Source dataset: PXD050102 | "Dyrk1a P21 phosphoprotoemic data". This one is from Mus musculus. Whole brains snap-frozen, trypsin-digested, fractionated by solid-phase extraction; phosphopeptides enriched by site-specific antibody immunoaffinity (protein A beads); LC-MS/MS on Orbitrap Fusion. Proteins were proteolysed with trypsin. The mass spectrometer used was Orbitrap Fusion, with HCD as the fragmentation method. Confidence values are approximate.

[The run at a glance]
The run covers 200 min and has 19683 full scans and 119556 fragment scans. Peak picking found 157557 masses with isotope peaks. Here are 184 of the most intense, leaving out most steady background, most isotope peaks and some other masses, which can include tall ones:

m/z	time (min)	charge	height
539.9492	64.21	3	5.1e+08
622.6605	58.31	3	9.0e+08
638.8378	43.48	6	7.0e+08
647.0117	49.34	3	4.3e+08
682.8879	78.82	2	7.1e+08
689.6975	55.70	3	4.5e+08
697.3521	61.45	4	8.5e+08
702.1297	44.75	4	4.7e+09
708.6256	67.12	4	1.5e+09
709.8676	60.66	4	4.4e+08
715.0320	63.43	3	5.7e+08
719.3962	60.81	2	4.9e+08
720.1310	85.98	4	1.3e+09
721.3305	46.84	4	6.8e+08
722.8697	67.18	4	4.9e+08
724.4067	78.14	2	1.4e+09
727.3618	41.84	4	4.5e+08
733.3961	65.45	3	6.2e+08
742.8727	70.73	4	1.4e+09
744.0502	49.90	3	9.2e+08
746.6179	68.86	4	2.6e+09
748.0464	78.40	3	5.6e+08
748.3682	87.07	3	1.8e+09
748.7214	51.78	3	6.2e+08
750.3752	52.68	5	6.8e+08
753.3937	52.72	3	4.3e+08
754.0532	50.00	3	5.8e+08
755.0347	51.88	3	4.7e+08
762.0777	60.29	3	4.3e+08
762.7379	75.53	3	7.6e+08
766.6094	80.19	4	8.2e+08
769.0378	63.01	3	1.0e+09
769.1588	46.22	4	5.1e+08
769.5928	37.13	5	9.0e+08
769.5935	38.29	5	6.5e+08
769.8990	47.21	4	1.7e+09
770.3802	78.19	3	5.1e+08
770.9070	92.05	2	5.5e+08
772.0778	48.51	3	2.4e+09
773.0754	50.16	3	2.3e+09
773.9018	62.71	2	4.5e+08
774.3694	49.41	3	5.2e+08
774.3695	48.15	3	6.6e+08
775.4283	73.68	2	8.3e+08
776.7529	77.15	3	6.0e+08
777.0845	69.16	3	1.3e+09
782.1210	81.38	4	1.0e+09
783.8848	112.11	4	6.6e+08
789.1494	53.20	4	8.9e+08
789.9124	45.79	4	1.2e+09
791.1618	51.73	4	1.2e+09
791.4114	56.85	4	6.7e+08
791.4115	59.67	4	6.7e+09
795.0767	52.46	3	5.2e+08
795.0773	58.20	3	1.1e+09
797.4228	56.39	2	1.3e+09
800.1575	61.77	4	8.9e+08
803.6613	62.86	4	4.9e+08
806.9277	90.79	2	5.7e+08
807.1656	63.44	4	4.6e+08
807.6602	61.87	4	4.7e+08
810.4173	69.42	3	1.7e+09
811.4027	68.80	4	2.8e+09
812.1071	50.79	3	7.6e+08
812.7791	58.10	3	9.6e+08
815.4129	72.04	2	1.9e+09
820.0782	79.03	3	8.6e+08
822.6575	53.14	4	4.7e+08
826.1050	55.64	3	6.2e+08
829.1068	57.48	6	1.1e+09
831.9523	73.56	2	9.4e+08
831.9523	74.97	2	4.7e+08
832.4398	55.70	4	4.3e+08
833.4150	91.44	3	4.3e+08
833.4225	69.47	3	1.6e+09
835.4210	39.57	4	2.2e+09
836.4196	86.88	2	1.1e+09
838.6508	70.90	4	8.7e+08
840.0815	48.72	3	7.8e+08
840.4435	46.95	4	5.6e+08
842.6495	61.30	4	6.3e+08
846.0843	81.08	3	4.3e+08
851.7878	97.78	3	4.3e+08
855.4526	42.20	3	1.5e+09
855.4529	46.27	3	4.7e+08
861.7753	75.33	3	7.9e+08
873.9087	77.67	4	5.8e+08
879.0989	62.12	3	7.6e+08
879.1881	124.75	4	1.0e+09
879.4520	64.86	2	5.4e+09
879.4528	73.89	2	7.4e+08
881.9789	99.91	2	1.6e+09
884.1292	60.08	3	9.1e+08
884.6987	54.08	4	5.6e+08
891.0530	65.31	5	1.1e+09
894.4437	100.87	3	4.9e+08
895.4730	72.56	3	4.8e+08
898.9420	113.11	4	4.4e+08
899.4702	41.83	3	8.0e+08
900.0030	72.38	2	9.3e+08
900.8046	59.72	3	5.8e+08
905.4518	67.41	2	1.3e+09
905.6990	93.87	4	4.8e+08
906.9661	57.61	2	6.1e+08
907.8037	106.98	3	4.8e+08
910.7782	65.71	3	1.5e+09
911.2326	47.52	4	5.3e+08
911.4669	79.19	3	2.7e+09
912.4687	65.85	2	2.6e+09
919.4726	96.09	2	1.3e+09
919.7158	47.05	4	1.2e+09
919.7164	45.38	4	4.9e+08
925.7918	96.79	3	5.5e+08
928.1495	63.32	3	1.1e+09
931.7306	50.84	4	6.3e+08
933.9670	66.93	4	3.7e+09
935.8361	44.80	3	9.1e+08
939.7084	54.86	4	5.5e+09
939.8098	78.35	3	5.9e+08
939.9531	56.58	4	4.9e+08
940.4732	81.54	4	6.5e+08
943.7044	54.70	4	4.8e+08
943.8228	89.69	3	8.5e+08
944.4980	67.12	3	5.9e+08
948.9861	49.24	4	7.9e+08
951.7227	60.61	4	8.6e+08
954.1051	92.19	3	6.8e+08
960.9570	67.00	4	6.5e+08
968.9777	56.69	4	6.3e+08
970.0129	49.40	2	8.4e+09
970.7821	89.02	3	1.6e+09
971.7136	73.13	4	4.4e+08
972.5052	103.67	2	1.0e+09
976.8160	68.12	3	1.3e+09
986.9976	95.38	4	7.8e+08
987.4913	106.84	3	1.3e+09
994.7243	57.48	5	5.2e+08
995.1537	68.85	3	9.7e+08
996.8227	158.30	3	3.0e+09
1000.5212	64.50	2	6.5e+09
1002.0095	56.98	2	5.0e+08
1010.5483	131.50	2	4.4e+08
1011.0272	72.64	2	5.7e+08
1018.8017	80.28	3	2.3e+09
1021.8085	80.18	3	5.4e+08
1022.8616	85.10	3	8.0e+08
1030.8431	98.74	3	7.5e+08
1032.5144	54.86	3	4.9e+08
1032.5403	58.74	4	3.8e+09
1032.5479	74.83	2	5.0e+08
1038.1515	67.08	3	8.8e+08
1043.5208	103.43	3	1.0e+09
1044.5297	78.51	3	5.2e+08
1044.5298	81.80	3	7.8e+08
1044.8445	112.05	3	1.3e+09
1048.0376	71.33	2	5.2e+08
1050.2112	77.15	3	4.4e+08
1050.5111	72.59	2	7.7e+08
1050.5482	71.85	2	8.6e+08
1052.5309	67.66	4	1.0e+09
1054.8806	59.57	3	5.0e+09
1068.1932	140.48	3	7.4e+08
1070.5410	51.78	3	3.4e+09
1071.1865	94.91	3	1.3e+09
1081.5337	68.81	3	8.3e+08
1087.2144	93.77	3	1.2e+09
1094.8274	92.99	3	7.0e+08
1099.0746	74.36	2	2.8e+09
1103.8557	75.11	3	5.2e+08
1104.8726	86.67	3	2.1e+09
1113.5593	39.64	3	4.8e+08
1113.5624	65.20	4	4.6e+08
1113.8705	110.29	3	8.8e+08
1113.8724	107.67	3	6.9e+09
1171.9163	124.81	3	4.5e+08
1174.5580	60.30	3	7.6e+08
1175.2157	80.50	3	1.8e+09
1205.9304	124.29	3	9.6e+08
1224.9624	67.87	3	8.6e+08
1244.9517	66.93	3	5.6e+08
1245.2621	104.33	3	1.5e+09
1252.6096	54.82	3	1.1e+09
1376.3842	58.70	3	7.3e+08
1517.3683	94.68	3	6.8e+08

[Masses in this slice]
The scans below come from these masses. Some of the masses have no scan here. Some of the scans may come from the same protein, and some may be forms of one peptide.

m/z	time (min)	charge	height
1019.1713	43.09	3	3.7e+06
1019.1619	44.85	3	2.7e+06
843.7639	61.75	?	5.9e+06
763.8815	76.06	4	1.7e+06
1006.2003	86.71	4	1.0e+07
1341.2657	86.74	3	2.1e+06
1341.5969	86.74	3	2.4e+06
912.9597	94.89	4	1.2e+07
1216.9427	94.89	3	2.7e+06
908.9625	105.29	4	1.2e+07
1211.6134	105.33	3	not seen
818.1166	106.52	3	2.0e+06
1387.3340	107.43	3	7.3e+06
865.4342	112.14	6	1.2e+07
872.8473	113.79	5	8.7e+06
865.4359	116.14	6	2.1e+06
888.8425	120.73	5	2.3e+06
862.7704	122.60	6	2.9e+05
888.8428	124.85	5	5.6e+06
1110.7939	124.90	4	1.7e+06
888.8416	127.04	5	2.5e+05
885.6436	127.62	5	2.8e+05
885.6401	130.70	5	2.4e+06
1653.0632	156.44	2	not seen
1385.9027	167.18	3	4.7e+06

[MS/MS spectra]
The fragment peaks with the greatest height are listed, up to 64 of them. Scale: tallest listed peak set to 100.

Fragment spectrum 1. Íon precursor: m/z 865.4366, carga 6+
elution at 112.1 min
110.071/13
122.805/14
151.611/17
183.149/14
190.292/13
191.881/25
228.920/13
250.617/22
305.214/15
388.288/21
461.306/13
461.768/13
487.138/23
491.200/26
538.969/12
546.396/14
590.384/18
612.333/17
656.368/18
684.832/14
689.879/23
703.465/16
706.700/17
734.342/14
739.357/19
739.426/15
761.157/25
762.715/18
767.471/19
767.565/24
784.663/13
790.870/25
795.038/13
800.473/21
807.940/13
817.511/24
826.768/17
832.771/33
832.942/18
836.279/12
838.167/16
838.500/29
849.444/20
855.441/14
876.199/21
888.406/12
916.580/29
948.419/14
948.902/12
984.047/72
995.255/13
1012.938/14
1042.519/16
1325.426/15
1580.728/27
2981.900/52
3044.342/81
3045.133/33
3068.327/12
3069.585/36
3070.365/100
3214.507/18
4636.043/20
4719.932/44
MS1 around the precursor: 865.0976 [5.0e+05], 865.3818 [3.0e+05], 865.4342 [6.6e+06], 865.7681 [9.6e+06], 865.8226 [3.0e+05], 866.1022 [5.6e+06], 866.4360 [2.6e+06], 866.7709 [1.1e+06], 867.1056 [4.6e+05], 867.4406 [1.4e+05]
Peptide candidates:
1. (tmtpro)-GSYM(ox)EVEDNRS(ph)QVET(ph)EDLILK(tmtpro)PGVVHVIDIDRGEEK(tmtpro): fairly confident, 90%
From: Aquaporin-4 (Aqp4, P55088)
What each peak is: 984.047 y15++; 838.500 y17+++ 13C; 689.879 y9++; 800.473 y16+++; 656.368 y15+++; 612.333 b3+; 838.167 y17+++; 739.426 y10++; 305.214 intact tag; 948.419 b13++; 1012.938 b14++; 110.071 immonium H; 461.768 y5++; 807.940 y11++; 538.969 y11+++; 888.406 b5+

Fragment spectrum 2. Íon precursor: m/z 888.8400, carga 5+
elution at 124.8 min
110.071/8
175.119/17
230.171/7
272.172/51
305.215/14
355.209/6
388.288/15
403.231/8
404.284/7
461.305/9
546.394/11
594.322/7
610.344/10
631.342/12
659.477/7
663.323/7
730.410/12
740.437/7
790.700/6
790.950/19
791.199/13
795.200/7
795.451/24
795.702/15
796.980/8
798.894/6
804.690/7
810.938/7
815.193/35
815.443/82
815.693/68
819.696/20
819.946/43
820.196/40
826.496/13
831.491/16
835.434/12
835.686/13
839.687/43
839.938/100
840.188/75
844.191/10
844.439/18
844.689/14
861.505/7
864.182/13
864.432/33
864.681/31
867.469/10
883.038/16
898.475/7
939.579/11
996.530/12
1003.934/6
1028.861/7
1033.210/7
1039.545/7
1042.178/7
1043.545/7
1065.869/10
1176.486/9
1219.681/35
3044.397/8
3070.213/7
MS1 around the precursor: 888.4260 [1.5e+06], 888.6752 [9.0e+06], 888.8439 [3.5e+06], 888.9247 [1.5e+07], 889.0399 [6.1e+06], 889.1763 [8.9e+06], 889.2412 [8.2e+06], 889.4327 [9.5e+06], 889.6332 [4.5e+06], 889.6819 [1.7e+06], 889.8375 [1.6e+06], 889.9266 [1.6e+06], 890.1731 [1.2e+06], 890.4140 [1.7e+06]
Peptide candidates:
1. (tmtpro)-GS(ph)YM(ox)EVEDNRS(ph)QVETEDLILK(tmtpro)PGVVHVIDIDR: tentative, 55%
2. (tmtpro)-GS(ph)Y(ph)M(ox)EVEDNRSQVETEDLILK(tmtpro)PGVVHVIDIDR: doubtful, 20%
3. (tmtpro)-GS(ph)YM(ox)EVEDNRSQVET(ph)EDLILK(tmtpro)PGVVHVIDIDR: doubtful, 10%
Localization is not certain.
From: Aquaporin-4 (Aqp4, P55088)
What each peak is under the best match: 1219.681 y11+; 175.119 y1+; 883.038 y13++; 305.215 intact tag; 826.496 y12++; 631.342 y5+; 730.410 y6+; 939.579 y14++; 610.344 y11++; 867.469 y7+; 1176.486 b17-H3PO4++; 403.231 y3+; 110.071 immonium H; 594.322 b3-H3PO4+; 1003.934 b14-H3PO4++

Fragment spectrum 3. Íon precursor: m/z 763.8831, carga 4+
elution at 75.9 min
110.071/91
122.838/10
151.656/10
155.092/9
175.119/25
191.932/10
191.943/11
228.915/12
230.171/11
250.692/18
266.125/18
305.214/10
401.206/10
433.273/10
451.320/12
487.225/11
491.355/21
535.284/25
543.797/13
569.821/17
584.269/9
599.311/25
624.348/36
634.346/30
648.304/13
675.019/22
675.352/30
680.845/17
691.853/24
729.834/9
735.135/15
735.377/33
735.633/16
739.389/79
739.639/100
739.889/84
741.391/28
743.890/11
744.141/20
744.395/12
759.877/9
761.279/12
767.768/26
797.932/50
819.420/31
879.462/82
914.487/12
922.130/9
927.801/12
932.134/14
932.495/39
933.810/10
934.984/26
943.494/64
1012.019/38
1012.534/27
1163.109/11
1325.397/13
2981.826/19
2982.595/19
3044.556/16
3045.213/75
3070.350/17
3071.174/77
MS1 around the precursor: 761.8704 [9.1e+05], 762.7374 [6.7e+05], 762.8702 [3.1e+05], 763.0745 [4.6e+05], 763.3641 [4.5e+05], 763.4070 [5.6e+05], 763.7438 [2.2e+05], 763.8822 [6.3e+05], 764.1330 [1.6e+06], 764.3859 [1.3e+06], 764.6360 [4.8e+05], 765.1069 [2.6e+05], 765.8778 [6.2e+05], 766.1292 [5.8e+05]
Peptide candidates:
1. (tmtpro)-QS(ph)ETSIHQYLVDESAISRPPPSAR: fairly confident, 90%
2. (tmtpro)-QSET(ph)SIHQYLVDESAISRPPPSAR: doubtful, 5%
Localization is not certain.
From: STE20-related kinase adapter protein beta (Stradb, Q8K4T3)
What each peak is under the best match: 739.639 prec-H3PO4++++ 13C; 110.071 immonium H; 739.889 prec-H3PO4++++ 13C2; 879.462 y16++; 739.389 prec-H3PO4++++; 943.494 y17++; 797.932 y15++; 932.495 b6-H3PO4+; 1012.019 y18++; 624.348 y6+; 819.420 b5-H3PO4+; 634.346 y12++; 675.352 y18+++ 13C; 741.391 y14++; 934.984 y17-NH3++; 535.284 b7-H3PO4++; 599.311 b8-H3PO4++; 175.119 y1+; 691.853 y13++; 675.019 y18+++; 266.125 internal-HQ; 680.845 b9-H3PO4++; 569.821 y11++; 648.304 b8++; 401.206 internal-ESAI; 305.214 intact tag; 433.273 b1+; 729.834 b9++; 584.269 b7++

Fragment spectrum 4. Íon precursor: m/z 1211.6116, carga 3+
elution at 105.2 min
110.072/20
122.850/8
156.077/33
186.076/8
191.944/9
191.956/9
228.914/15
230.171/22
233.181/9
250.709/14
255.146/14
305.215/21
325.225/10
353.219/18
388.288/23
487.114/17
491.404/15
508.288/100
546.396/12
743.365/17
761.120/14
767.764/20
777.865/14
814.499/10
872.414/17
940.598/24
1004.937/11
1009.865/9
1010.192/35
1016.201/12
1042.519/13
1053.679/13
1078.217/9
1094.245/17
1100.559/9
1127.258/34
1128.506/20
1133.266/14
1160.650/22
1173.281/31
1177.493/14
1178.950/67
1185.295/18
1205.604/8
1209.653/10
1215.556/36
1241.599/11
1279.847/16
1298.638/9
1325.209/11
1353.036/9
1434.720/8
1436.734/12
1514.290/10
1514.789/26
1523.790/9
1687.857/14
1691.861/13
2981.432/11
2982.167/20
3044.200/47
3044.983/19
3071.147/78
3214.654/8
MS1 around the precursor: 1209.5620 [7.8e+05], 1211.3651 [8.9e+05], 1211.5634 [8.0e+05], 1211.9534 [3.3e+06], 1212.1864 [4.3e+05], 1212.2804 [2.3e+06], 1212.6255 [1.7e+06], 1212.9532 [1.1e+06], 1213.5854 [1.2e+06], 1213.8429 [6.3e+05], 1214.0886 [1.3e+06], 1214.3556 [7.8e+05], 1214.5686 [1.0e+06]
Peptide candidates:
1. (tmtpro)-GSYMEVEDNRS(ph)QVETEDLILK(tmtpro)PGVVH: fairly confident, 90%
From: Aquaporin-4 (Aqp4, P55088)
What each peak is: 508.288 y5+; 1178.950 prec-H3PO4+++; 1215.556 b8+; 156.077 y1+; 1514.789 b21-H3PO4++ 13C; 940.598 y6+; 1160.650 y18-H3PO4++; 305.215 intact tag; 1128.506 b17-H3PO4++; 110.072 immonium H; 353.219 internal-PGVV; 743.365 b4+; 872.414 b5+; 1279.847 y9+; 1177.493 b17++; 255.146 y2+; 777.865 b11-H3PO4++; 1053.679 y7+; 1436.734 y22-H2O++; 1241.599 b19-H3PO4++; 1004.937 b14++; 1514.290 b21-H3PO4++; 1209.653 y18++; 1205.604 prec-H2O+++

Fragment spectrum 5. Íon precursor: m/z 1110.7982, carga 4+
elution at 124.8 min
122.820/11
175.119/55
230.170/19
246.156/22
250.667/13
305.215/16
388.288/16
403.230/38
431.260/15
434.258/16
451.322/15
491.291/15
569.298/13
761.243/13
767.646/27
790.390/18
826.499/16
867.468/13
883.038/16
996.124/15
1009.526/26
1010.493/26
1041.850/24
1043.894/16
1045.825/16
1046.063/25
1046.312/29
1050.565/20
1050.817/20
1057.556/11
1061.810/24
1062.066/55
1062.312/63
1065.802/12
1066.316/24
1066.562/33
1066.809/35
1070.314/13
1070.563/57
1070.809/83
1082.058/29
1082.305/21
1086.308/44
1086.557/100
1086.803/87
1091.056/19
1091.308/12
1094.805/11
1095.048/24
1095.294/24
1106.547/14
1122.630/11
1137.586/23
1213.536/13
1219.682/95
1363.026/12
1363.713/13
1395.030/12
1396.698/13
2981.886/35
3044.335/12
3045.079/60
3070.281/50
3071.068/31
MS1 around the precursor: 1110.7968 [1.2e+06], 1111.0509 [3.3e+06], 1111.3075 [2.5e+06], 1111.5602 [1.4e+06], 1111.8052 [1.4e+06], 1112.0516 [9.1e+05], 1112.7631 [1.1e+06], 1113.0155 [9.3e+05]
Peptide candidates:
1. (tmtpro)-GS(ph)YM(ox)EVEDNRS(ph)QVETEDLILK(tmtpro)PGVVHVIDIDR: tentative, 50%
2. (tmtpro)-GS(ph)YM(ox)EVEDNRSQVET(ph)EDLILK(tmtpro)PGVVHVIDIDR: doubtful, 25%
3. (tmtpro)-GS(ph)Y(ph)M(ox)EVEDNRSQVETEDLILK(tmtpro)PGVVHVIDIDR: doubtful, 15%
Localization is not certain.
From: Aquaporin-4 (Aqp4, P55088)
What each peak is under the best match: 1086.557 prec-H3PO4++++ 13C; 1219.682 y11+; 1086.803 prec-H3PO4++++ 13C2; 175.119 y1+; 1086.308 prec-H3PO4++++; 403.230 y3+; 1095.294 prec-CH4SO++++ 13C2; 1095.048 prec-CH4SO++++ 13C; 883.038 y13++; 1043.894 y24+++; 305.215 intact tag; 826.499 y12++; 996.124 y15++; 431.260 b2-H3PO4+; 1106.547 prec-NH3++++; 867.468 y7+; 1213.536 b8-H3PO4+; 1094.805 prec-CH4SO++++; 1122.630 y10+

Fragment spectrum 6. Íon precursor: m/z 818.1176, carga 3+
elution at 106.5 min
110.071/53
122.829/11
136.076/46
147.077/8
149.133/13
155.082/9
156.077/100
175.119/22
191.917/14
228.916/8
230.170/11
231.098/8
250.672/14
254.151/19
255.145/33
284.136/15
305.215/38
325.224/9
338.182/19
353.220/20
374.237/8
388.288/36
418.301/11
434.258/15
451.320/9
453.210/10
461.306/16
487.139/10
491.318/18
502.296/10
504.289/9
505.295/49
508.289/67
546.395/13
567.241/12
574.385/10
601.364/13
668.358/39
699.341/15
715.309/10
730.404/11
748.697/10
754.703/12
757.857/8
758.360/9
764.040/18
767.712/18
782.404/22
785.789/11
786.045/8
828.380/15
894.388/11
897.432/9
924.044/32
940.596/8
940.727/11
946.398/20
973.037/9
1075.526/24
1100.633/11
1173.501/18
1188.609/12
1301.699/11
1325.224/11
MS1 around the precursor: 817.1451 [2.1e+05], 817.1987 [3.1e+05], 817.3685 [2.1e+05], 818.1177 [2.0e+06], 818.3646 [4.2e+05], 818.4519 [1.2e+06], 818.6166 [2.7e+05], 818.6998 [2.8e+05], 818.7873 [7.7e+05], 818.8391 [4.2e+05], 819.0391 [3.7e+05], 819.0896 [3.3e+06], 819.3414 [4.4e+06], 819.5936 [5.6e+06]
Relative to scan 4, the neutral mass is about 1180.48 Da lighter. Shared peaks include that scan's y1+, y2+, y5+ and y6+.
Peptide candidates:
1. (tmtpro)-S(ph)QVETEDLILK(tmtpro)PGVVH: confident, 99%
From: Aquaporin-4 (Aqp4, P55088)
What each peak is: 156.077 y1+; 508.289 y5+; 110.071 immonium H; 305.215 intact tag; 255.145 y2+; 924.044 b11-H3PO4++; 1075.526 b7-H3PO4+; 353.220 internal-PGVV; 254.151 internal-PGV; 1173.501 b7+; 699.341 b3+; 828.380 b4+; 601.364 b3-H3PO4+; 1188.609 b8-H3PO4+; 1301.699 b9-H3PO4+; 730.404 b4-H3PO4+; 502.296 b2-H3PO4+; 973.037 b11++; 940.596 y6+

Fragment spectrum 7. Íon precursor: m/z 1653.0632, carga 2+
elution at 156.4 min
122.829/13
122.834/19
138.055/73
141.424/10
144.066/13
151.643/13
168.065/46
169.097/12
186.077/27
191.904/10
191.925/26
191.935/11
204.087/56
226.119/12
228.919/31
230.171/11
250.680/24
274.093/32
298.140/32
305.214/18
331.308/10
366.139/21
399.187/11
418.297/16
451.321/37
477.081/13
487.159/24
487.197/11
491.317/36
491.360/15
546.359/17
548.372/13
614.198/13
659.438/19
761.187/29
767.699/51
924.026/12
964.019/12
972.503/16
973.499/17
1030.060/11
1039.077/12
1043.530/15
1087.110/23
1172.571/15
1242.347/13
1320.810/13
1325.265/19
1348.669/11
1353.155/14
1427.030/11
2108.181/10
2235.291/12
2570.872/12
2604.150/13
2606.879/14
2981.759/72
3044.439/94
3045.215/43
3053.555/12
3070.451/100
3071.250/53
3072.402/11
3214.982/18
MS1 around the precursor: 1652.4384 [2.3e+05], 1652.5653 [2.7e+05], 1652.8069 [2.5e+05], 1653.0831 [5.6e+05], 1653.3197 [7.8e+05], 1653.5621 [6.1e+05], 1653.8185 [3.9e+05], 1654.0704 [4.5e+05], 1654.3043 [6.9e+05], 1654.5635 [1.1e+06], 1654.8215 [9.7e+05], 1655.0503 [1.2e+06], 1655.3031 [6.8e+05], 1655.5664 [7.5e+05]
Peptide candidates: unassigned

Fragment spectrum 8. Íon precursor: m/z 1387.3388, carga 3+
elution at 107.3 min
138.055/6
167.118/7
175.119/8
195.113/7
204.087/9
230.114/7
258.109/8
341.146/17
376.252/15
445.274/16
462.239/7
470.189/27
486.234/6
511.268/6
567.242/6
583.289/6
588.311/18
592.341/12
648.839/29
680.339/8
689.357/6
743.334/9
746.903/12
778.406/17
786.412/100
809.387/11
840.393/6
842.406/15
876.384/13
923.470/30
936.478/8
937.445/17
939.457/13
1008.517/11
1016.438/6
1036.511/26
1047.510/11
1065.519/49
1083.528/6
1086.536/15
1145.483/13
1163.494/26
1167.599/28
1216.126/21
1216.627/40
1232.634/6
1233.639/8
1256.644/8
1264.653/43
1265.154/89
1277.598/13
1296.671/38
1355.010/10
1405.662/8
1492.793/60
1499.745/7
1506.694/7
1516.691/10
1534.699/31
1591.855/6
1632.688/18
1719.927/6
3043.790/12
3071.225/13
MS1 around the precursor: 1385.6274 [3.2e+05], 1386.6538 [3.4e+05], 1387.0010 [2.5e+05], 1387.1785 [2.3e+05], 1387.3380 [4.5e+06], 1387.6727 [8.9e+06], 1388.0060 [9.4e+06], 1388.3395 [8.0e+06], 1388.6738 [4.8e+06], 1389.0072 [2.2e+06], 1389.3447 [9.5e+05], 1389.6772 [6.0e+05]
Peptide candidates:
1. (tmtpro)-AS(ph)FGEGTEPDQEPPPPYQEQVPVPIYHPTPSQTR: fairly confident, 90%
From: RING finger protein 11 (Rnf11, Q9QYK7)
What each peak is: 786.412 y7+; 1265.154 y22++ 13C; 1492.793 y13+; 1065.519 b8-H3PO4+; 1264.653 y22++; 1216.627 y21++ 13C; 1296.671 y11+; 1534.699 b12-H3PO4+; 923.470 y8+; 648.839 y11++; 1167.599 y20++; 470.189 internal-EPDQ; 1163.494 b8+; 1216.126 y21++; 588.311 y5+; 1632.688 b12+; 341.146 internal-PDQ; 778.406 b5-H3PO4+; 445.274 b2-H3PO4+; 1086.536 y9+; 376.252 b1+; 1277.598 b10-H3PO4+; 1145.483 b8-H2O+; 876.384 b5+; 592.341 b3-H3PO4+; 746.903 y13++; 743.334 internal-PPYQEQ; 936.478 b7-H3PO4+; 680.339 internal-PPPPYQ; 1405.662 b11-H3PO4+; 175.119 y1+; 258.109 internal-QE; 195.113 internal-PP; 462.239 y8++; 230.114 internal-QT; 167.118 internal-PP-CO; 1591.855 y14+; 689.357 y6+; 511.268 internal-PIYH; 567.242 internal-PDQEP; 486.234 internal-PPYQ; 1016.438 b7-H2O+; 583.289 internal-PPPYQ; 1719.927 y15+

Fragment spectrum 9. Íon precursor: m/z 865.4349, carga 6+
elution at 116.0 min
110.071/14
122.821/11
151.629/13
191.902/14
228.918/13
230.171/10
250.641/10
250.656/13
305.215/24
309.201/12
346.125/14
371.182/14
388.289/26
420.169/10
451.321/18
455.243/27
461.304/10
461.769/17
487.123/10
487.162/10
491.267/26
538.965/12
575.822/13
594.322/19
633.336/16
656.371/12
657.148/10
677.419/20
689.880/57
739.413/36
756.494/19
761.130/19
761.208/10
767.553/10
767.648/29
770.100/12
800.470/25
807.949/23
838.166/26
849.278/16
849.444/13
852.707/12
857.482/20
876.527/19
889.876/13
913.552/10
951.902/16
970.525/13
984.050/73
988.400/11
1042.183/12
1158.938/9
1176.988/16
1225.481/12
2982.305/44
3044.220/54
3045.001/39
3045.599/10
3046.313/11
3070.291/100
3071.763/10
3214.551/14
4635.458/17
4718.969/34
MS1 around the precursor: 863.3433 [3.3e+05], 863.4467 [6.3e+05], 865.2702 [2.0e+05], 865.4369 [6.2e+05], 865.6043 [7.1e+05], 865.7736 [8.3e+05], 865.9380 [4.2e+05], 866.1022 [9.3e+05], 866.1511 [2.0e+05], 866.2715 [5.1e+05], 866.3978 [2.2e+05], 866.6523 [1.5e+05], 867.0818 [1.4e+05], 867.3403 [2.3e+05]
Same precursor as scan 1, but 4 min later. A modification may sit on another residue here, which would move the fragments between the two sites. Shared peaks include that scan's y9++, y10++, y11++, y11+++, y15++, y15+++, y16+++ and y17+++.
Peptide candidates:
1. (tmtpro)-GS(ph)YM(ox)EVEDNRS(ph)QVETEDLILK(tmtpro)PGVVHVIDIDRGEEK(tmtpro): fairly confident, 85%
From: Aquaporin-4 (Aqp4, P55088)
What each peak is: 984.050 y15++; 689.880 y9++; 739.413 y10++; 838.166 y17+++; 800.470 y16+++; 305.215 intact tag; 807.949 y11++; 857.482 y12++; 594.322 b3-H3PO4+; 451.321 y1+; 461.769 y5++; 951.902 y20+++; 633.336 y8++; 110.071 immonium H; 346.125 internal-TED; 889.876 b12-H3PO4++; 575.822 y7++; 656.371 y15+++; 1225.481 b17++; 538.965 y11+++; 988.400 b13++; 913.552 y19+++

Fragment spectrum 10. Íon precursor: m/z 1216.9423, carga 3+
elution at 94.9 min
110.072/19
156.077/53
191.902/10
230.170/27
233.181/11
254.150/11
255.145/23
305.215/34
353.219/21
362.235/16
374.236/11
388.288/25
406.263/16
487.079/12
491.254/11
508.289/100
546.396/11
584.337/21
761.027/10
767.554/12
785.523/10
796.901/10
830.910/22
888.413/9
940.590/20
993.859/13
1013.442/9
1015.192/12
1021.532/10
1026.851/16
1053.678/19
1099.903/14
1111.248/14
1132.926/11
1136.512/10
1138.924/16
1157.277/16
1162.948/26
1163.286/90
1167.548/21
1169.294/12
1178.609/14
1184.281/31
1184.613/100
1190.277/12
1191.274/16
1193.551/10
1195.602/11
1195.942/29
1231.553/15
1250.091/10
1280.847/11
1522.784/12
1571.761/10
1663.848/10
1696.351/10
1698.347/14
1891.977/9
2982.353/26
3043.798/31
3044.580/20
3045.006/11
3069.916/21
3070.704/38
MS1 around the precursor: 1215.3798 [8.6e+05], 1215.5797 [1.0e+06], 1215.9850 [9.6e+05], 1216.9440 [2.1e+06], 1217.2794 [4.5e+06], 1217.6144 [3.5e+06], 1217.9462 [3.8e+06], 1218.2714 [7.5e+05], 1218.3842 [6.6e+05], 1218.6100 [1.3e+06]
Relative to scan 4, the neutral mass is about 15.99 Da heavier. Recurring here: scan 4's y1+, y2+, y5+, y6+ and y7+. Moved by the same mass: that scan's b5+ to 888.413, b8+ to 1231.553.
Peptide candidates:
1. (tmtpro)-GSYM(ox)EVEDNRS(ph)QVETEDLILK(tmtpro)PGVVH: tentative, 60%
2. (tmtpro)-GSYM(ox)EVEDNRSQVET(ph)EDLILK(tmtpro)PGVVH: doubtful, 30%
Localization is not certain.
From: Aquaporin-4 (Aqp4, P55088)
What each peak is under the best match: 508.289 y5+; 1184.613 prec-H3PO4+++ 13C; 156.077 y1+; 305.215 intact tag; 1184.281 prec-H3PO4+++; 255.145 y2+; 584.337 a3+; 1167.548 b8-CH4SO+; 353.219 internal-PGVV; 940.590 y6+; 1053.678 y7+; 110.072 immonium H; 362.235 b1+; 1231.553 b8+; 254.150 internal-PGV; 1136.512 b17-H3PO4++; 888.413 b5+

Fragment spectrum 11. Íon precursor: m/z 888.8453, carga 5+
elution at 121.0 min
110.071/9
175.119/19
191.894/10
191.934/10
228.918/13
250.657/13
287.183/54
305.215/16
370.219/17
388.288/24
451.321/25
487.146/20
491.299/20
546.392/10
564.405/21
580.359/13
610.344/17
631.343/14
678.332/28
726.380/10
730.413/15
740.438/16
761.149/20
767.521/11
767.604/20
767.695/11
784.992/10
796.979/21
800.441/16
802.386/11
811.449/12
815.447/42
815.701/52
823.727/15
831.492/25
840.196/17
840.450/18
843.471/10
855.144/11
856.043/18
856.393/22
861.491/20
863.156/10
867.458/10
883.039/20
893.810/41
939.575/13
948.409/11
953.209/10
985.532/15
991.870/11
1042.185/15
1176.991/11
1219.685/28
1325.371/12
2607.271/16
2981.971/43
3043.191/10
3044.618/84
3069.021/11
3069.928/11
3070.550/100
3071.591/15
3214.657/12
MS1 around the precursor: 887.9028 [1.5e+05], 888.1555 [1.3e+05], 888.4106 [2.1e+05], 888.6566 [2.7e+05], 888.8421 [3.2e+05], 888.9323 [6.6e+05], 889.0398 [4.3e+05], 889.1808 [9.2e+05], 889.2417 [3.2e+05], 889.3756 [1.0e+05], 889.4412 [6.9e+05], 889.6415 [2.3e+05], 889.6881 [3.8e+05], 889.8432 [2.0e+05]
Peptide candidates:
1. (tmtpro)-GS(ph)Y(ph)M(ox)EVEDNRSQVETEDLILK(tmtpro)PGVVHVIDIDR: doubtful, 25%
2. (tmtpro)-GSY(ph)M(ox)EVEDNRSQVET(ph)EDLILK(tmtpro)PGVVHVIDIDR: doubtful, 15%
3. (tmtpro)-GS(ph)YM(ox)EVEDNRSQVET(ph)EDLILK(tmtpro)PGVVHVIDIDR: doubtful, 10%
Localization is not certain.
From: Aquaporin-4 (Aqp4, P55088), if the peptide is right
What each peak is under the best match: 1219.685 y11+; 883.039 y13++; 175.119 y1+; 610.344 y11++; 305.215 intact tag; 730.413 y6+; 631.343 y5+; 939.575 y14++; 867.458 y7+; 110.071 immonium H

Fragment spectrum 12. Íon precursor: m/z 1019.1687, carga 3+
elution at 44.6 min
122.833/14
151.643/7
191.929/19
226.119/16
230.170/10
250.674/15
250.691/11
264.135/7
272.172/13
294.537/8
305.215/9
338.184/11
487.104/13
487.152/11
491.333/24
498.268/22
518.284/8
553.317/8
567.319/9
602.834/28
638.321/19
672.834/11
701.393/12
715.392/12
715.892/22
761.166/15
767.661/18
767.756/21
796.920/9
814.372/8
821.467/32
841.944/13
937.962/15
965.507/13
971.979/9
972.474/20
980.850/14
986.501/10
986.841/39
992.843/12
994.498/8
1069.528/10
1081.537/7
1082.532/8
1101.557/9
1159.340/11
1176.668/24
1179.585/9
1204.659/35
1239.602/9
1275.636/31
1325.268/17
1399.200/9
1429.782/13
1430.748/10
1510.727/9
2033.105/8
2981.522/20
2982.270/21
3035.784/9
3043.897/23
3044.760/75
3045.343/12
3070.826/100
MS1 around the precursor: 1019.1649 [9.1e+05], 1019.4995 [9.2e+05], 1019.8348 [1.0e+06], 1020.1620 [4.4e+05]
Peptide candidates:
1. (tmtpro)-RSPASSGSVAPQPSS(ph)PPSPAQAEPEPR: fairly confident, 85%
From: DNA-binding protein SMUBP-2 (Ighmbp2, P40694)
What each peak is: 1204.659 b10+; 1275.636 y12+; 602.834 b10++; 1176.668 a10+; 498.268 y4+; 638.321 y12++; 272.172 y2+; 841.944 b15-H3PO4++; 1429.782 b12+; 715.392 b12++; 672.834 y13-H3PO4++; 986.501 prec-H3PO4+++; 567.319 b9++; 305.215 intact tag; 1179.585 b21++; 1082.532 y10+ 13C; 994.498 y9+; 1081.537 y10+

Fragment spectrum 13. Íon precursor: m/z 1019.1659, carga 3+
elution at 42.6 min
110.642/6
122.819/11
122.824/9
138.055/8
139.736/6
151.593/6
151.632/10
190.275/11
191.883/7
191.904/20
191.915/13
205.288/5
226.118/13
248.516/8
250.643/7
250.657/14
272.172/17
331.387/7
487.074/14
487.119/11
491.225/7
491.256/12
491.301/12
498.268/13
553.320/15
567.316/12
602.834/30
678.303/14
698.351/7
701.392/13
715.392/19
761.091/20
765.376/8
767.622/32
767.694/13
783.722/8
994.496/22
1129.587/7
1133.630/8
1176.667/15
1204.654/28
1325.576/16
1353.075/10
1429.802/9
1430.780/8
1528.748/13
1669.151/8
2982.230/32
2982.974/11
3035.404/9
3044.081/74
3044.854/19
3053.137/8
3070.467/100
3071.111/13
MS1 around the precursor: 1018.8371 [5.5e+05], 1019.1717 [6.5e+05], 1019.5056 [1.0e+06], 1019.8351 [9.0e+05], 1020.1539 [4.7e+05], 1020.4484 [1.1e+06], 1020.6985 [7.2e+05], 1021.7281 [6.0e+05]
Same precursor as scan 12, but 2 min earlier. A modification may sit on another residue here, which would move the fragments between the two sites. The peaks in common include that scan's b9++, b10+, b10++, b12++, y2+, y4+ and y9+.
Peptide candidates:
1. (tmtpro)-RSPASSGSVAPQPSSPPS(ph)PAQAEPEPR: leaning, 80%
2. (tmtpro)-RSPASSGSVAPQPSS(ph)PPSPAQAEPEPR: doubtful, 5%
Localization is not certain.
From: DNA-binding protein SMUBP-2 (Ighmbp2, P40694)
What each peak is under the best match: 602.834 b10++; 1204.654 b10+; 994.496 y9+; 715.392 b12++; 272.172 y2+; 1176.667 a10+; 678.303 y12++; 498.268 y4+; 1528.748 y15-H3PO4+; 567.316 b9++; 1133.630 b9+; 698.351 y6+

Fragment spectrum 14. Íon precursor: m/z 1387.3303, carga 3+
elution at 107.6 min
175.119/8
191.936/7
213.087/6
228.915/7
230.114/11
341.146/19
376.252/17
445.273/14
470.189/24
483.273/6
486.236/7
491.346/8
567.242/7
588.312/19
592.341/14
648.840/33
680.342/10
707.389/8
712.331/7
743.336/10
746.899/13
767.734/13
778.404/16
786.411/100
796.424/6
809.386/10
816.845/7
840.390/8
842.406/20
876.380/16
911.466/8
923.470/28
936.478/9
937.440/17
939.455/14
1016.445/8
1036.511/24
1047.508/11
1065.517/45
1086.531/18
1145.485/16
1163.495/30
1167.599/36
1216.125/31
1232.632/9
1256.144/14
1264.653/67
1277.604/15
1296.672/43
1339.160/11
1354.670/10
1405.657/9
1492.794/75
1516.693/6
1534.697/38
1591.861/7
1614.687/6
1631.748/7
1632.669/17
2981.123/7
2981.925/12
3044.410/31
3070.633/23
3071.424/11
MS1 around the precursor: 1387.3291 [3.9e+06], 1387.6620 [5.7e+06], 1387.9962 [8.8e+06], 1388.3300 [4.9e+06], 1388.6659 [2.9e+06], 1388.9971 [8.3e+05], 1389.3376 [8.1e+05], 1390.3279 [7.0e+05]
Same precursor as scan 8 and at about the same time. The peaks in common include scan 8's y11+, y11++, y13+, y13++, y14+, y20++, y21++ and y22++.
Peptide candidates:
1. (tmtpro)-AS(ph)FGEGTEPDQEPPPPYQEQVPVPIYHPTPSQTR: confident, 99%
From: RING finger protein 11 (Rnf11, Q9QYK7)
What each peak is: 786.411 y7+; 1492.794 y13+; 1264.653 y22++; 1065.517 b8-H3PO4+; 1296.672 y11+; 1534.697 b12-H3PO4+; 1167.599 y20++; 648.840 y11++; 1216.125 y21++; 1163.495 b8+; 923.470 y8+; 470.189 internal-EPDQ; 341.146 internal-PDQ; 588.312 y5+; 1086.531 y9+; 1632.669 b12+; 376.252 b1+; 1145.485 b8-H2O+; 778.404 b5-H3PO4+; 876.380 b5+; 1277.604 b10-H3PO4+; 445.273 b2-H3PO4+; 592.341 b3-H3PO4+; 1256.144 y22-NH3++; 746.899 y13++; 230.114 internal-QT; 1354.670 prec-H3PO4+++; 743.336 internal-PPYQEQ; 680.342 internal-PPPPYQ; 1405.657 b11-H3PO4+; 936.478 b7-H3PO4+; 707.389 internal-PVPIYH; 175.119 y1+; 1016.445 b7-H2O+; 712.331 internal-PPPYQE; 567.242 internal-PDQEP; 486.236 internal-PPYQ; 1631.748 b13-H3PO4+; 1591.861 y14+; 213.087 internal-PD

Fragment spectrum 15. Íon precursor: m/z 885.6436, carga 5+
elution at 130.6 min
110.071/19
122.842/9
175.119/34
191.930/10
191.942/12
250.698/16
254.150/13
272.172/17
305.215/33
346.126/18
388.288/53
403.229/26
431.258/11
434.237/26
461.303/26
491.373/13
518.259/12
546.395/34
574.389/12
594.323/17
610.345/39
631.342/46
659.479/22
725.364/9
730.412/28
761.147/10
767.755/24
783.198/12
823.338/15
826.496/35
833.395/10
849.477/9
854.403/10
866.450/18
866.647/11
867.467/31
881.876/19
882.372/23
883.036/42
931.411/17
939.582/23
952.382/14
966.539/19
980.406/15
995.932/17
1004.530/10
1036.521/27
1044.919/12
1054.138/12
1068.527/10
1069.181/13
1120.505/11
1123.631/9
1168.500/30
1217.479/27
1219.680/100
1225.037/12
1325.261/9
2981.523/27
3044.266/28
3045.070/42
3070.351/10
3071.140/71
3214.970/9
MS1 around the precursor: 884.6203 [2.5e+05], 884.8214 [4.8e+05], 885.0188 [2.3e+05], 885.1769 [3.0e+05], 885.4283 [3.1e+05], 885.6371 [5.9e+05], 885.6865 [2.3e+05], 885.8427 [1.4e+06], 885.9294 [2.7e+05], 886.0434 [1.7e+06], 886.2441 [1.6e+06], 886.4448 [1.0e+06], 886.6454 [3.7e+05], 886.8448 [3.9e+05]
Peptide candidates:
1. (tmtpro)-GS(ph)YMEVEDNRS(ph)QVETEDLILK(tmtpro)PGVVHVIDIDR: confident, 99%
From: Aquaporin-4 (Aqp4, P55088)
What each peak is: 1219.680 y11+; 631.342 y5+; 883.036 y13++; 610.345 y11++; 826.496 y12++; 546.395 internal-LK(tmtpro); 175.119 y1+; 305.215 intact tag; 867.467 y7+; 1168.500 b17-H3PO4++; 730.412 y6+; 1217.479 b17++; 434.237 y7++; 403.229 y3+; 939.582 y14++; 882.372 b12-H3PO4++ 13C; 659.479 internal-ILK(tmtpro); 966.539 y8+; 881.876 b12-H3PO4++; 110.071 immonium H; 346.126 internal-TED; 995.932 b14-H3PO4++; 594.323 b3-H3PO4+; 931.411 b13-H3PO4++; 980.406 b13++; 823.338 b4+; 952.382 b5+; 254.150 internal-PGV; 1069.181 b21+++; 1225.037 b18-H3PO4++; 1044.919 b14++; 518.259 y4+; 431.258 b2-H3PO4+; 854.403 b5-H3PO4+; 725.364 b4-H3PO4+

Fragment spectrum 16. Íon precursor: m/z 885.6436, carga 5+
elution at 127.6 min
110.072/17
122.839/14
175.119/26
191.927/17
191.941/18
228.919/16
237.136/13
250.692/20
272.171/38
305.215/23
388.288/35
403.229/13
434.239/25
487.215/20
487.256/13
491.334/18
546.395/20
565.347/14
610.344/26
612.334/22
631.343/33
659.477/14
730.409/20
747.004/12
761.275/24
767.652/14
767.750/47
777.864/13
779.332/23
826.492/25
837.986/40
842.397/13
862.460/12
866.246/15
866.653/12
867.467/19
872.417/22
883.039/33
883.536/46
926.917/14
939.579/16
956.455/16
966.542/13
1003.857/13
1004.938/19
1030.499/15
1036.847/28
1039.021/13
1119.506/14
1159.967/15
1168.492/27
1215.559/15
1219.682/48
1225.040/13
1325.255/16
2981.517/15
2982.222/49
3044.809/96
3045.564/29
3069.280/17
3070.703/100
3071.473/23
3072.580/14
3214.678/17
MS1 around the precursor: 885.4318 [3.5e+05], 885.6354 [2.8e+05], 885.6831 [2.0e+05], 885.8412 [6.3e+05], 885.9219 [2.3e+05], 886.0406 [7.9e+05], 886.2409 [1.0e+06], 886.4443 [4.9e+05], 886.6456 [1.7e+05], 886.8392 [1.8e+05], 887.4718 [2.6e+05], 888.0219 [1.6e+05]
The same precursor as scan 15, but 3 min earlier. A modification may sit on another residue here, which would move the fragments between the two sites. The peaks in common include scan 15's y7+, y7++, y8+, y11+, y11++, y12++, y13++ and y14++.
Peptide candidates:
1. (tmtpro)-GSYMEVEDNRS(ph)QVET(ph)EDLILK(tmtpro)PGVVHVIDIDR: confident, 99%
From: Aquaporin-4 (Aqp4, P55088)
What each peak is: 1219.682 y11+; 883.536 y13++ 13C; 883.039 y13++; 631.343 y5+; 1168.492 b17-H3PO4++; 175.119 y1+; 610.344 y11++; 826.492 y12++; 434.239 y7++; 305.215 intact tag; 872.417 b5+; 612.334 b3+; 730.409 y6+; 867.467 y7+; 1004.938 b14++; 110.072 immonium H; 939.579 y14++; 1159.967 b16++; 1215.559 b8+; 659.477 internal-ILK(tmtpro); 777.864 b11-H3PO4++; 403.229 y3+; 966.542 y8+; 1225.040 b18-H3PO4++

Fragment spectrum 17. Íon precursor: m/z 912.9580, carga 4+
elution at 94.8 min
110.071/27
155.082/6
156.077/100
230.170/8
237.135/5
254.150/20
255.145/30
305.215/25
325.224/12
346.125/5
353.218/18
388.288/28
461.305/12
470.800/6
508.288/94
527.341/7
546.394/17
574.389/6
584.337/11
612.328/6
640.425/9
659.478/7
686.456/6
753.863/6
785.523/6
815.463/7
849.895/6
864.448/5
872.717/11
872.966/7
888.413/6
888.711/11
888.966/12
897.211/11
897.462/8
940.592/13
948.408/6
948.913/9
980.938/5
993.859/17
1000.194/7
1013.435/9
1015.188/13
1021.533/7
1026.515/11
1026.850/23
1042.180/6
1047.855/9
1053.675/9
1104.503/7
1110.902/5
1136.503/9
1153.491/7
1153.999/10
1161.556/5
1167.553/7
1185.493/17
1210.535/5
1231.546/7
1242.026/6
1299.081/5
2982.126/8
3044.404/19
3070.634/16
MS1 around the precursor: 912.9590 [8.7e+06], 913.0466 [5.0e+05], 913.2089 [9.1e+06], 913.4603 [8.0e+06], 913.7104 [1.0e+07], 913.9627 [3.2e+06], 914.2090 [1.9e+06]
Relative to scan 4, this peptide measures about 15.99 Da heavier. Recurring here: that scan's y1+, y2+, y5+, y6+ and y7+. Shifted by that mass, divided by the ion's charge: scan 4's b5+ to 888.413, b8+ to 1231.546, b17++ to 1185.493.
Peptide candidates:
1. (tmtpro)-GSYM(ox)EVEDNRS(ph)QVETEDLILK(tmtpro)PGVVH: fairly confident, 90%
From: Aquaporin-4 (Aqp4, P55088)
What each peak is: 156.077 y1+; 508.288 y5+; 255.145 y2+; 110.071 immonium H; 305.215 intact tag; 254.150 internal-PGV; 353.218 internal-PGVV; 546.394 internal-LK(tmtpro); 1185.493 b17++; 940.592 y6+; 584.337 a3+; 1047.855 b21+++; 1136.503 b17-H3PO4++; 948.913 b13++ 13C; 640.425 y9++; 1053.675 y7+; 527.341 y7++; 1167.553 b8-CH4SO+; 1231.546 b8+; 659.478 internal-ILK(tmtpro); 470.800 y6++; 948.408 b13++; 849.895 b12-H3PO4++; 612.328 b3+; 1242.026 b18++; 686.456 internal-K(tmtpro)PGV; 155.082 internal-PG; 888.413 b5+; 237.135 y2-H2O+; 346.125 internal-TED

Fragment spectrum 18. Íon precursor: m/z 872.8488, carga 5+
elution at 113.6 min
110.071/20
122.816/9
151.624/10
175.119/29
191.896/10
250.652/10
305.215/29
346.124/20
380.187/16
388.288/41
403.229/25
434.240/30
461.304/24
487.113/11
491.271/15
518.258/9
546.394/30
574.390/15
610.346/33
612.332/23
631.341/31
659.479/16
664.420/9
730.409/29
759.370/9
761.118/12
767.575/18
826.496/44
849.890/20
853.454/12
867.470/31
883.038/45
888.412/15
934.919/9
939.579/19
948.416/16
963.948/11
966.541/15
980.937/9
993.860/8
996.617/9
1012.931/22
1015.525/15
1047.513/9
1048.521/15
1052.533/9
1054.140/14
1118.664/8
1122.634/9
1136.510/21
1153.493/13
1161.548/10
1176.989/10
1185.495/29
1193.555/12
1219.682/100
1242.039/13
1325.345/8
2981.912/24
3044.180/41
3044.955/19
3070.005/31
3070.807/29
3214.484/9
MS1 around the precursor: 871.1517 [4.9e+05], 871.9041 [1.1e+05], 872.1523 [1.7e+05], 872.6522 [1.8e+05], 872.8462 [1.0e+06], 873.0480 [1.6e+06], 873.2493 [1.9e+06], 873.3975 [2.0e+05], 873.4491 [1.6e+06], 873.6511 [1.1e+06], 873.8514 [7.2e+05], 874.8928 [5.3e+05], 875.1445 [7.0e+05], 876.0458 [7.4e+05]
Against scan 15, the neutral mass is about 63.97 Da lighter. The peaks in common include that scan's y7+, y7++, y8+, y11+, y11++, y12++, y13++ and y14++. Shifted by that mass, divided by the ion's charge: that scan's b4+ to 759.370, b5+ to 888.412, b13++ to 948.416, b14++ to 1012.931, b17++ to 1185.495.
Peptide candidates:
1. (tmtpro)-GSYM(ox)EVEDNRS(ph)QVETEDLILK(tmtpro)PGVVHVIDIDR: confident, 99%
From: Aquaporin-4 (Aqp4, P55088)
What each peak is: 1219.682 y11+; 883.038 y13++; 826.496 y12++; 610.346 y11++; 631.341 y5+; 867.470 y7+; 434.240 y7++; 546.394 internal-LK(tmtpro); 175.119 y1+; 305.215 intact tag; 1185.495 b17++; 730.409 y6+; 403.229 y3+; 612.332 b3+; 1012.931 b14++; 1136.510 b17-H3PO4++; 849.890 b12-H3PO4++; 110.071 immonium H; 346.124 internal-TED; 939.579 y14++; 659.479 internal-ILK(tmtpro); 948.416 b13++; 966.541 y8+; 888.412 b5+; 1242.039 b18++; 963.948 b14-H3PO4++; 1176.989 b17-NH3++; 664.420 y15+++; 518.258 y4+; 1122.634 y10+; 759.370 b4+

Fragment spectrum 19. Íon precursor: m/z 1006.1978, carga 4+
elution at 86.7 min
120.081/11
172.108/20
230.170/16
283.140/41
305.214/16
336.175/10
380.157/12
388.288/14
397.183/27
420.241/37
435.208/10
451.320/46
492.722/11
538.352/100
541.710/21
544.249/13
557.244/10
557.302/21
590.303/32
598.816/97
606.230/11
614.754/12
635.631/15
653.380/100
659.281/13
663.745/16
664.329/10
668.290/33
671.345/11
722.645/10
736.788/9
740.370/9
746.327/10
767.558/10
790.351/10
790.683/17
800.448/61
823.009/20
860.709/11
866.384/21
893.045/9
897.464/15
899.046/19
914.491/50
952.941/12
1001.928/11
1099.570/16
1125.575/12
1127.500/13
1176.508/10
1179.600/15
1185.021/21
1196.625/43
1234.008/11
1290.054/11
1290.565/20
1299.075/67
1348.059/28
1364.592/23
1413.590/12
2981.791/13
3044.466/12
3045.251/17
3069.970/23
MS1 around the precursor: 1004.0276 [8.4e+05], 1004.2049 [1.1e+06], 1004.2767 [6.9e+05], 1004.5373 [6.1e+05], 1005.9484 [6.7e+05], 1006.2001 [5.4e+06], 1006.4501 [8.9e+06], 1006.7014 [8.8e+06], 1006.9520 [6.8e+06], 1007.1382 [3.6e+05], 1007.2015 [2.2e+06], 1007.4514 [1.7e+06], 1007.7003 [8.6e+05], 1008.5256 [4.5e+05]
Peptide candidates:
1. (tmtpro)-DHNS(ph)EDEDEDK(tmtpro)YADDIDMPGQNFDSK(tmtpro): confident, 99%
From: Pre-mRNA-splicing factor SLU7 (Slu7, Q8BHJ9)
What each peak is: 653.380 y3+; 538.352 y2+; 598.816 y8++; 1299.075 b17-H3PO4++; 800.448 y4+; 914.491 y5+; 451.320 y1+; 1196.625 y8+; 283.140 internal-PGQ; 420.241 b1+; 668.290 b11+++; 590.303 y8-NH3++; 1348.059 b17++; 397.183 internal-PGQN; 1364.592 b18-H3PO4++; 557.302 b2+; 541.710 b6++; 1185.021 b15-H3PO4++; 823.009 b15+++; 899.046 b17+++; 1099.570 y7+; 663.745 b8++; 305.214 intact tag; 1179.600 y8-NH3+; 897.464 y5-NH3+; 659.281 internal-PGQNFD; 544.249 internal-PGQNF; 1127.500 b14-H3PO4++; 614.754 b8-H3PO4++; 1413.590 b18++; 952.941 b11-H3PO4++; 671.345 b3+; 860.709 b16+++; 1001.928 b11++; 1234.008 b15++; 606.230 b7++; 120.081 immonium F; 492.722 b6-H3PO4++; 336.175 b3++; 722.645 b12+++; 557.244 b7-H3PO4++; 746.327 b13+++; 435.208 b5-H3PO4++; 740.370 b4-H3PO4+; 736.788 b10-H3PO4++

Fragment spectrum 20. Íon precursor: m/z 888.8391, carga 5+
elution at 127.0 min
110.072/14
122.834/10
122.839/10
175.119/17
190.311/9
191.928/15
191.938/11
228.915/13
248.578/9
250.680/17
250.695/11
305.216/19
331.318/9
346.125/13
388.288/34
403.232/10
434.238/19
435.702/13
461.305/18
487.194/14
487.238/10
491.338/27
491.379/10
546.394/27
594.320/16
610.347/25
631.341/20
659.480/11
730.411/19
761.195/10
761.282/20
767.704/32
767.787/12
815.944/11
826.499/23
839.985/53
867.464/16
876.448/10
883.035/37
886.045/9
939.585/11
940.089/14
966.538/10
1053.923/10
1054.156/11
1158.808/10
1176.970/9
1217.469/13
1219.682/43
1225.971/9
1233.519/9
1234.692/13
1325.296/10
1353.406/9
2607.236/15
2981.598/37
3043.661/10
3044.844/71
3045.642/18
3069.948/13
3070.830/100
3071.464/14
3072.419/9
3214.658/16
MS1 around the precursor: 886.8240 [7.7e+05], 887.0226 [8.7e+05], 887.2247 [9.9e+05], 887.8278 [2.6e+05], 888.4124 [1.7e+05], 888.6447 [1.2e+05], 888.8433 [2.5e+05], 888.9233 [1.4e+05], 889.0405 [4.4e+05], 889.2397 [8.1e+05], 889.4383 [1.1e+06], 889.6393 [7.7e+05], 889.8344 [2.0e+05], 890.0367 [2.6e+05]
Compared with scan 18, the neutral mass is about 79.95 Da heavier. Shared peaks include scan 18's y7+, y7++, y8+, y11+, y11++, y12++, y13++ and y14++.
Peptide candidates:
1. (tmtpro)-GS(ph)YM(ox)EVEDNRS(ph)QVETEDLILK(tmtpro)PGVVHVIDIDR: tentative, 55%
2. (tmtpro)-GS(ph)YM(ox)EVEDNRSQVET(ph)EDLILK(tmtpro)PGVVHVIDIDR: doubtful, 25%
Localization is not certain.
From: Aquaporin-4 (Aqp4, P55088)
What each peak is under the best match: 1219.682 y11+; 883.035 y13++; 610.347 y11++; 826.499 y12++; 631.341 y5+; 434.238 y7++; 305.216 intact tag; 730.411 y6+; 175.119 y1+; 867.464 y7+; 594.320 b3-H3PO4+; 940.089 y14++ 13C; 110.072 immonium H; 346.125 internal-TED; 659.480 internal-ILK(tmtpro); 939.585 y14++; 403.232 y3+; 966.538 y8+

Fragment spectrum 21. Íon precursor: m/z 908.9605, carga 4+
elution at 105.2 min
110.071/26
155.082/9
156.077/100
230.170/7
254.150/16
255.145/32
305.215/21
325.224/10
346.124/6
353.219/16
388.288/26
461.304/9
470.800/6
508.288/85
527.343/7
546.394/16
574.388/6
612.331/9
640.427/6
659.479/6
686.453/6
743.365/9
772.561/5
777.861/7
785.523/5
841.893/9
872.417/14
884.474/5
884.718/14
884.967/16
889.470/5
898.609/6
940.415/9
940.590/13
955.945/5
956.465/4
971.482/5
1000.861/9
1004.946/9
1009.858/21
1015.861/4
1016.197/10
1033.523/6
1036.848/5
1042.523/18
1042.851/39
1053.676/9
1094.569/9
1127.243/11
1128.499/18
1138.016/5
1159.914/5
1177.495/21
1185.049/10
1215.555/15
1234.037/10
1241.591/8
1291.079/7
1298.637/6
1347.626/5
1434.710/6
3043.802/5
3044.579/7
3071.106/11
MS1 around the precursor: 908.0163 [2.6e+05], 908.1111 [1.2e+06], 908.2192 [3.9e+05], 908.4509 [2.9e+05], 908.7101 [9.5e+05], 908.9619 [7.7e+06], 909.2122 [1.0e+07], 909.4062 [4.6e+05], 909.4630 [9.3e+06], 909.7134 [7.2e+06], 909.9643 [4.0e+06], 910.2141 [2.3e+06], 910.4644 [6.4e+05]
The same neutral mass as scan 4, at another charge and at about the same time. Recurring here: that scan's b8+, b14++, b17++, y1+, y2+, y5+, y6+ and y7+.
Peptide candidates:
1. (tmtpro)-GSYMEVEDNRS(ph)QVETEDLILK(tmtpro)PGVVH: confident, 99%
From: Aquaporin-4 (Aqp4, P55088)
What each peak is: 156.077 y1+; 508.288 y5+; 1042.851 b21+++ 13C; 255.145 y2+; 110.071 immonium H; 305.215 intact tag; 1177.495 b17++; 1128.499 b17-H3PO4++; 1042.523 b21+++; 884.967 prec-H3PO4++++ 13C2; 254.150 internal-PGV; 546.394 internal-LK(tmtpro); 353.219 internal-PGVV; 1215.555 b8+; 872.417 b5+; 884.718 prec-H3PO4++++ 13C; 940.590 y6+; 1185.049 b18-H3PO4++; 1234.037 b18++; 743.365 b4+; 1004.946 b14++; 940.415 b13++; 612.331 b3+; 155.082 internal-PG; 1053.676 y7+; 841.893 b12-H3PO4++; 1241.591 b19-H3PO4++; 527.343 y7++; 777.861 b11-H3PO4++; 686.453 internal-K(tmtpro)PGV; 659.479 internal-ILK(tmtpro); 470.800 y6++; 346.124 internal-TED; 640.427 y9++; 971.482 b6+; 884.474 prec-H3PO4++++; 1159.914 b25+++; 772.561 internal-LILK(tmtpro); 955.945 b14-H3PO4++

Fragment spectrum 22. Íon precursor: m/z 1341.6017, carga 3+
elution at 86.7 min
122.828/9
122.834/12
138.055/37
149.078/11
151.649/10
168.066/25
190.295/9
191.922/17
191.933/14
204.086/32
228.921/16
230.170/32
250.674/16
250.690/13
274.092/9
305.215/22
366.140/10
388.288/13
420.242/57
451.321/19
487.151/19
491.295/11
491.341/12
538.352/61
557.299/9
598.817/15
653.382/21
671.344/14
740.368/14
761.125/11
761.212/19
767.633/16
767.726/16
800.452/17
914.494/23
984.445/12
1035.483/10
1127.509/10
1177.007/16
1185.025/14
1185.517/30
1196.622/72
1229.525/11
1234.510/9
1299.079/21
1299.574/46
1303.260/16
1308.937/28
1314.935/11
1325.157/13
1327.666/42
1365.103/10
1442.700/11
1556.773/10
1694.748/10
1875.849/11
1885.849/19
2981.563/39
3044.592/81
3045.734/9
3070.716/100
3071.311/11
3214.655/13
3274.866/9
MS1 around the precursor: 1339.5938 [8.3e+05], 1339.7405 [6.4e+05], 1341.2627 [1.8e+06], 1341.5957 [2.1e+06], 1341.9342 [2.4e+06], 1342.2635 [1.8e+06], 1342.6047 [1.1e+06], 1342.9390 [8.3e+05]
Peptide candidates:
1. (tmtpro)-DHNS(ph)EDEDEDK(tmtpro)YADDIDMPGQNFDSK(tmtpro) via the M+1 peak: confident, 99%
From: Pre-mRNA-splicing factor SLU7 (Slu7, Q8BHJ9)
What each peak is: 1196.622 y8+; 538.352 y2+; 420.242 b1+; 1299.574 b17-H3PO4++ 13C; 1327.666 y9+; 1185.517 b15-H3PO4++ 13C; 914.494 y5+; 305.215 intact tag; 653.382 y3+; 1299.079 b17-H3PO4++; 451.321 y1+; 800.452 y4+; 598.817 y8++; 671.344 b3+; 740.368 b4-H3PO4+; 1185.025 b15-H3PO4++; 984.445 b6-H3PO4+; 1442.700 y10+; 1127.509 b14-H3PO4++; 557.299 b2+

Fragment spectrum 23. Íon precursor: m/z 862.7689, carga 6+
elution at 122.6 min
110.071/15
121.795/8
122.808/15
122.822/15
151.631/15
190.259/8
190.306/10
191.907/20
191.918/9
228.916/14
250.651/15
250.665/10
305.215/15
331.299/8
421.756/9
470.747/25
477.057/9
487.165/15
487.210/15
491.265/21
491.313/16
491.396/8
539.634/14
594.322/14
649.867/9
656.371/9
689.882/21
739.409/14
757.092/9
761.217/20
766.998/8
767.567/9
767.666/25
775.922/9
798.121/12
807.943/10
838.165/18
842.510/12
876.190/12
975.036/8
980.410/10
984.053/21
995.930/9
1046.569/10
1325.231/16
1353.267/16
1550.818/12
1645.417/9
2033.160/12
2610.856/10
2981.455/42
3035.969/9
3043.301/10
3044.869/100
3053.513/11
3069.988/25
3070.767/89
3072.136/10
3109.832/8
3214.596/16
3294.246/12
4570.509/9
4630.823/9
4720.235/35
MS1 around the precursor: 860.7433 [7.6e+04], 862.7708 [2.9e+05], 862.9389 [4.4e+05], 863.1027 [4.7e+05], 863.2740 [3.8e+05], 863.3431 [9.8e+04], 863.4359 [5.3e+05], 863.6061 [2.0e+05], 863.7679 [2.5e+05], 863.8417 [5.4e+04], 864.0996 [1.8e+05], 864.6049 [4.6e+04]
Compared with scan 9, this peptide measures about 16.00 Da lighter. Shared peaks include scan 9's y9++, y10++, y11++, y15++, y15+++ and y17+++. Shifted by that mass, divided by the ion's charge: scan 9's b13++ to 980.410.
Peptide candidates:
1. (tmtpro)-GS(ph)YMEVEDNRS(ph)QVETEDLILK(tmtpro)PGVVHVIDIDRGEEK(tmtpro): tentative, 50%
2. (tmtpro)-GS(ph)Y(ph)MEVEDNRSQVETEDLILK(tmtpro)PGVVHVIDIDRGEEK(tmtpro): doubtful, 5%
Localization is not certain.
From: Aquaporin-4 (Aqp4, P55088), if the peptide is right
What each peak is under the best match: 984.053 y15++; 689.882 y9++; 838.165 y17+++; 110.071 immonium H; 305.215 intact tag; 594.322 b3-H3PO4+; 739.409 y10++; 807.943 y11++; 980.410 b13++; 995.930 b14-H3PO4++; 656.371 y15+++; 975.036 y15-H2O++

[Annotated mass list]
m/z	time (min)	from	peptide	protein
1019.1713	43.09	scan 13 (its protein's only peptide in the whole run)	(tmtpro)-RSPASSGSVAPQPSSPPS(ph)PAQAEPEPR (site uncertain)	Ighmbp2 (rests on one peptide)
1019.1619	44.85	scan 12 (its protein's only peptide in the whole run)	(tmtpro)-RSPASSGSVAPQPSS(ph)PPSPAQAEPEPR	Ighmbp2 (rests on one peptide)
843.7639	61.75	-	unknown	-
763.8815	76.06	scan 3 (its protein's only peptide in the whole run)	(tmtpro)-QS(ph)ETSIHQYLVDESAISRPPPSAR (site uncertain)	Stradb (rests on one peptide)
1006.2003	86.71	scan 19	(tmtpro)-DHNS(ph)EDEDEDK(tmtpro)YADDIDMPGQNFDSK(tmtpro)	Slu7
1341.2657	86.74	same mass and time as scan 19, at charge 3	(tmtpro)-DHNS(ph)EDEDEDK(tmtpro)YADDIDMPGQNFDSK(tmtpro)	Slu7
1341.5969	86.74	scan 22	(tmtpro)-DHNS(ph)EDEDEDK(tmtpro)YADDIDMPGQNFDSK(tmtpro) via the M+1 peak	Slu7
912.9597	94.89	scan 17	(tmtpro)-GSYM(ox)EVEDNRS(ph)QVETEDLILK(tmtpro)PGVVH	Aqp4
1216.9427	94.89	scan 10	(tmtpro)-GSYM(ox)EVEDNRS(ph)QVETEDLILK(tmtpro)PGVVH (site uncertain)	Aqp4
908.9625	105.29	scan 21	(tmtpro)-GSYMEVEDNRS(ph)QVETEDLILK(tmtpro)PGVVH	Aqp4
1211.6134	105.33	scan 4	(tmtpro)-GSYMEVEDNRS(ph)QVETEDLILK(tmtpro)PGVVH	Aqp4
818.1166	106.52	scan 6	(tmtpro)-S(ph)QVETEDLILK(tmtpro)PGVVH	Aqp4
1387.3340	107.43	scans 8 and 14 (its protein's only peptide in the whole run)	(tmtpro)-AS(ph)FGEGTEPDQEPPPPYQEQVPVPIYHPTPSQTR	Rnf11 (rests on one peptide)
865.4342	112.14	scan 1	(tmtpro)-GSYM(ox)EVEDNRS(ph)QVET(ph)EDLILK(tmtpro)PGVVHVIDIDRGEEK(tmtpro)	Aqp4
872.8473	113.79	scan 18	(tmtpro)-GSYM(ox)EVEDNRS(ph)QVETEDLILK(tmtpro)PGVVHVIDIDR	Aqp4
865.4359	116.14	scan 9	(tmtpro)-GS(ph)YM(ox)EVEDNRS(ph)QVETEDLILK(tmtpro)PGVVHVIDIDRGEEK(tmtpro)	Aqp4
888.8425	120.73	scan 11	(tmtpro)-GS(ph)Y(ph)M(ox)EVEDNRSQVETEDLILK(tmtpro)PGVVHVIDIDR (only a guess)	Aqp4, if the peptide is right
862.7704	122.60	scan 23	(tmtpro)-GS(ph)YMEVEDNRS(ph)QVETEDLILK(tmtpro)PGVVHVIDIDRGEEK(tmtpro) (uncertain)	Aqp4, if the peptide is right
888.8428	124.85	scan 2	(tmtpro)-GS(ph)YM(ox)EVEDNRS(ph)QVETEDLILK(tmtpro)PGVVHVIDIDR (site uncertain)	Aqp4
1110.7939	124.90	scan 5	(tmtpro)-GS(ph)YM(ox)EVEDNRS(ph)QVETEDLILK(tmtpro)PGVVHVIDIDR (site uncertain)	Aqp4
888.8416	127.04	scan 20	(tmtpro)-GS(ph)YM(ox)EVEDNRS(ph)QVETEDLILK(tmtpro)PGVVHVIDIDR (site uncertain)	Aqp4
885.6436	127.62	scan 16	(tmtpro)-GSYMEVEDNRS(ph)QVET(ph)EDLILK(tmtpro)PGVVHVIDIDR	Aqp4
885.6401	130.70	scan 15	(tmtpro)-GS(ph)YMEVEDNRS(ph)QVETEDLILK(tmtpro)PGVVHVIDIDR	Aqp4
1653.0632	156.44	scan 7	unknown	-
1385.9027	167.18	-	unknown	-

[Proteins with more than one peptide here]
- Scans 1, 2, 4, 5, 6, 9, 10, 15, 16, 17, 18, 20 and 21: 4 peptides of Aquaporin-4 (Aqp4, P55088). These scans cover residues 275-310 of its 323 residues. Scans 11 and 23 may belong here too.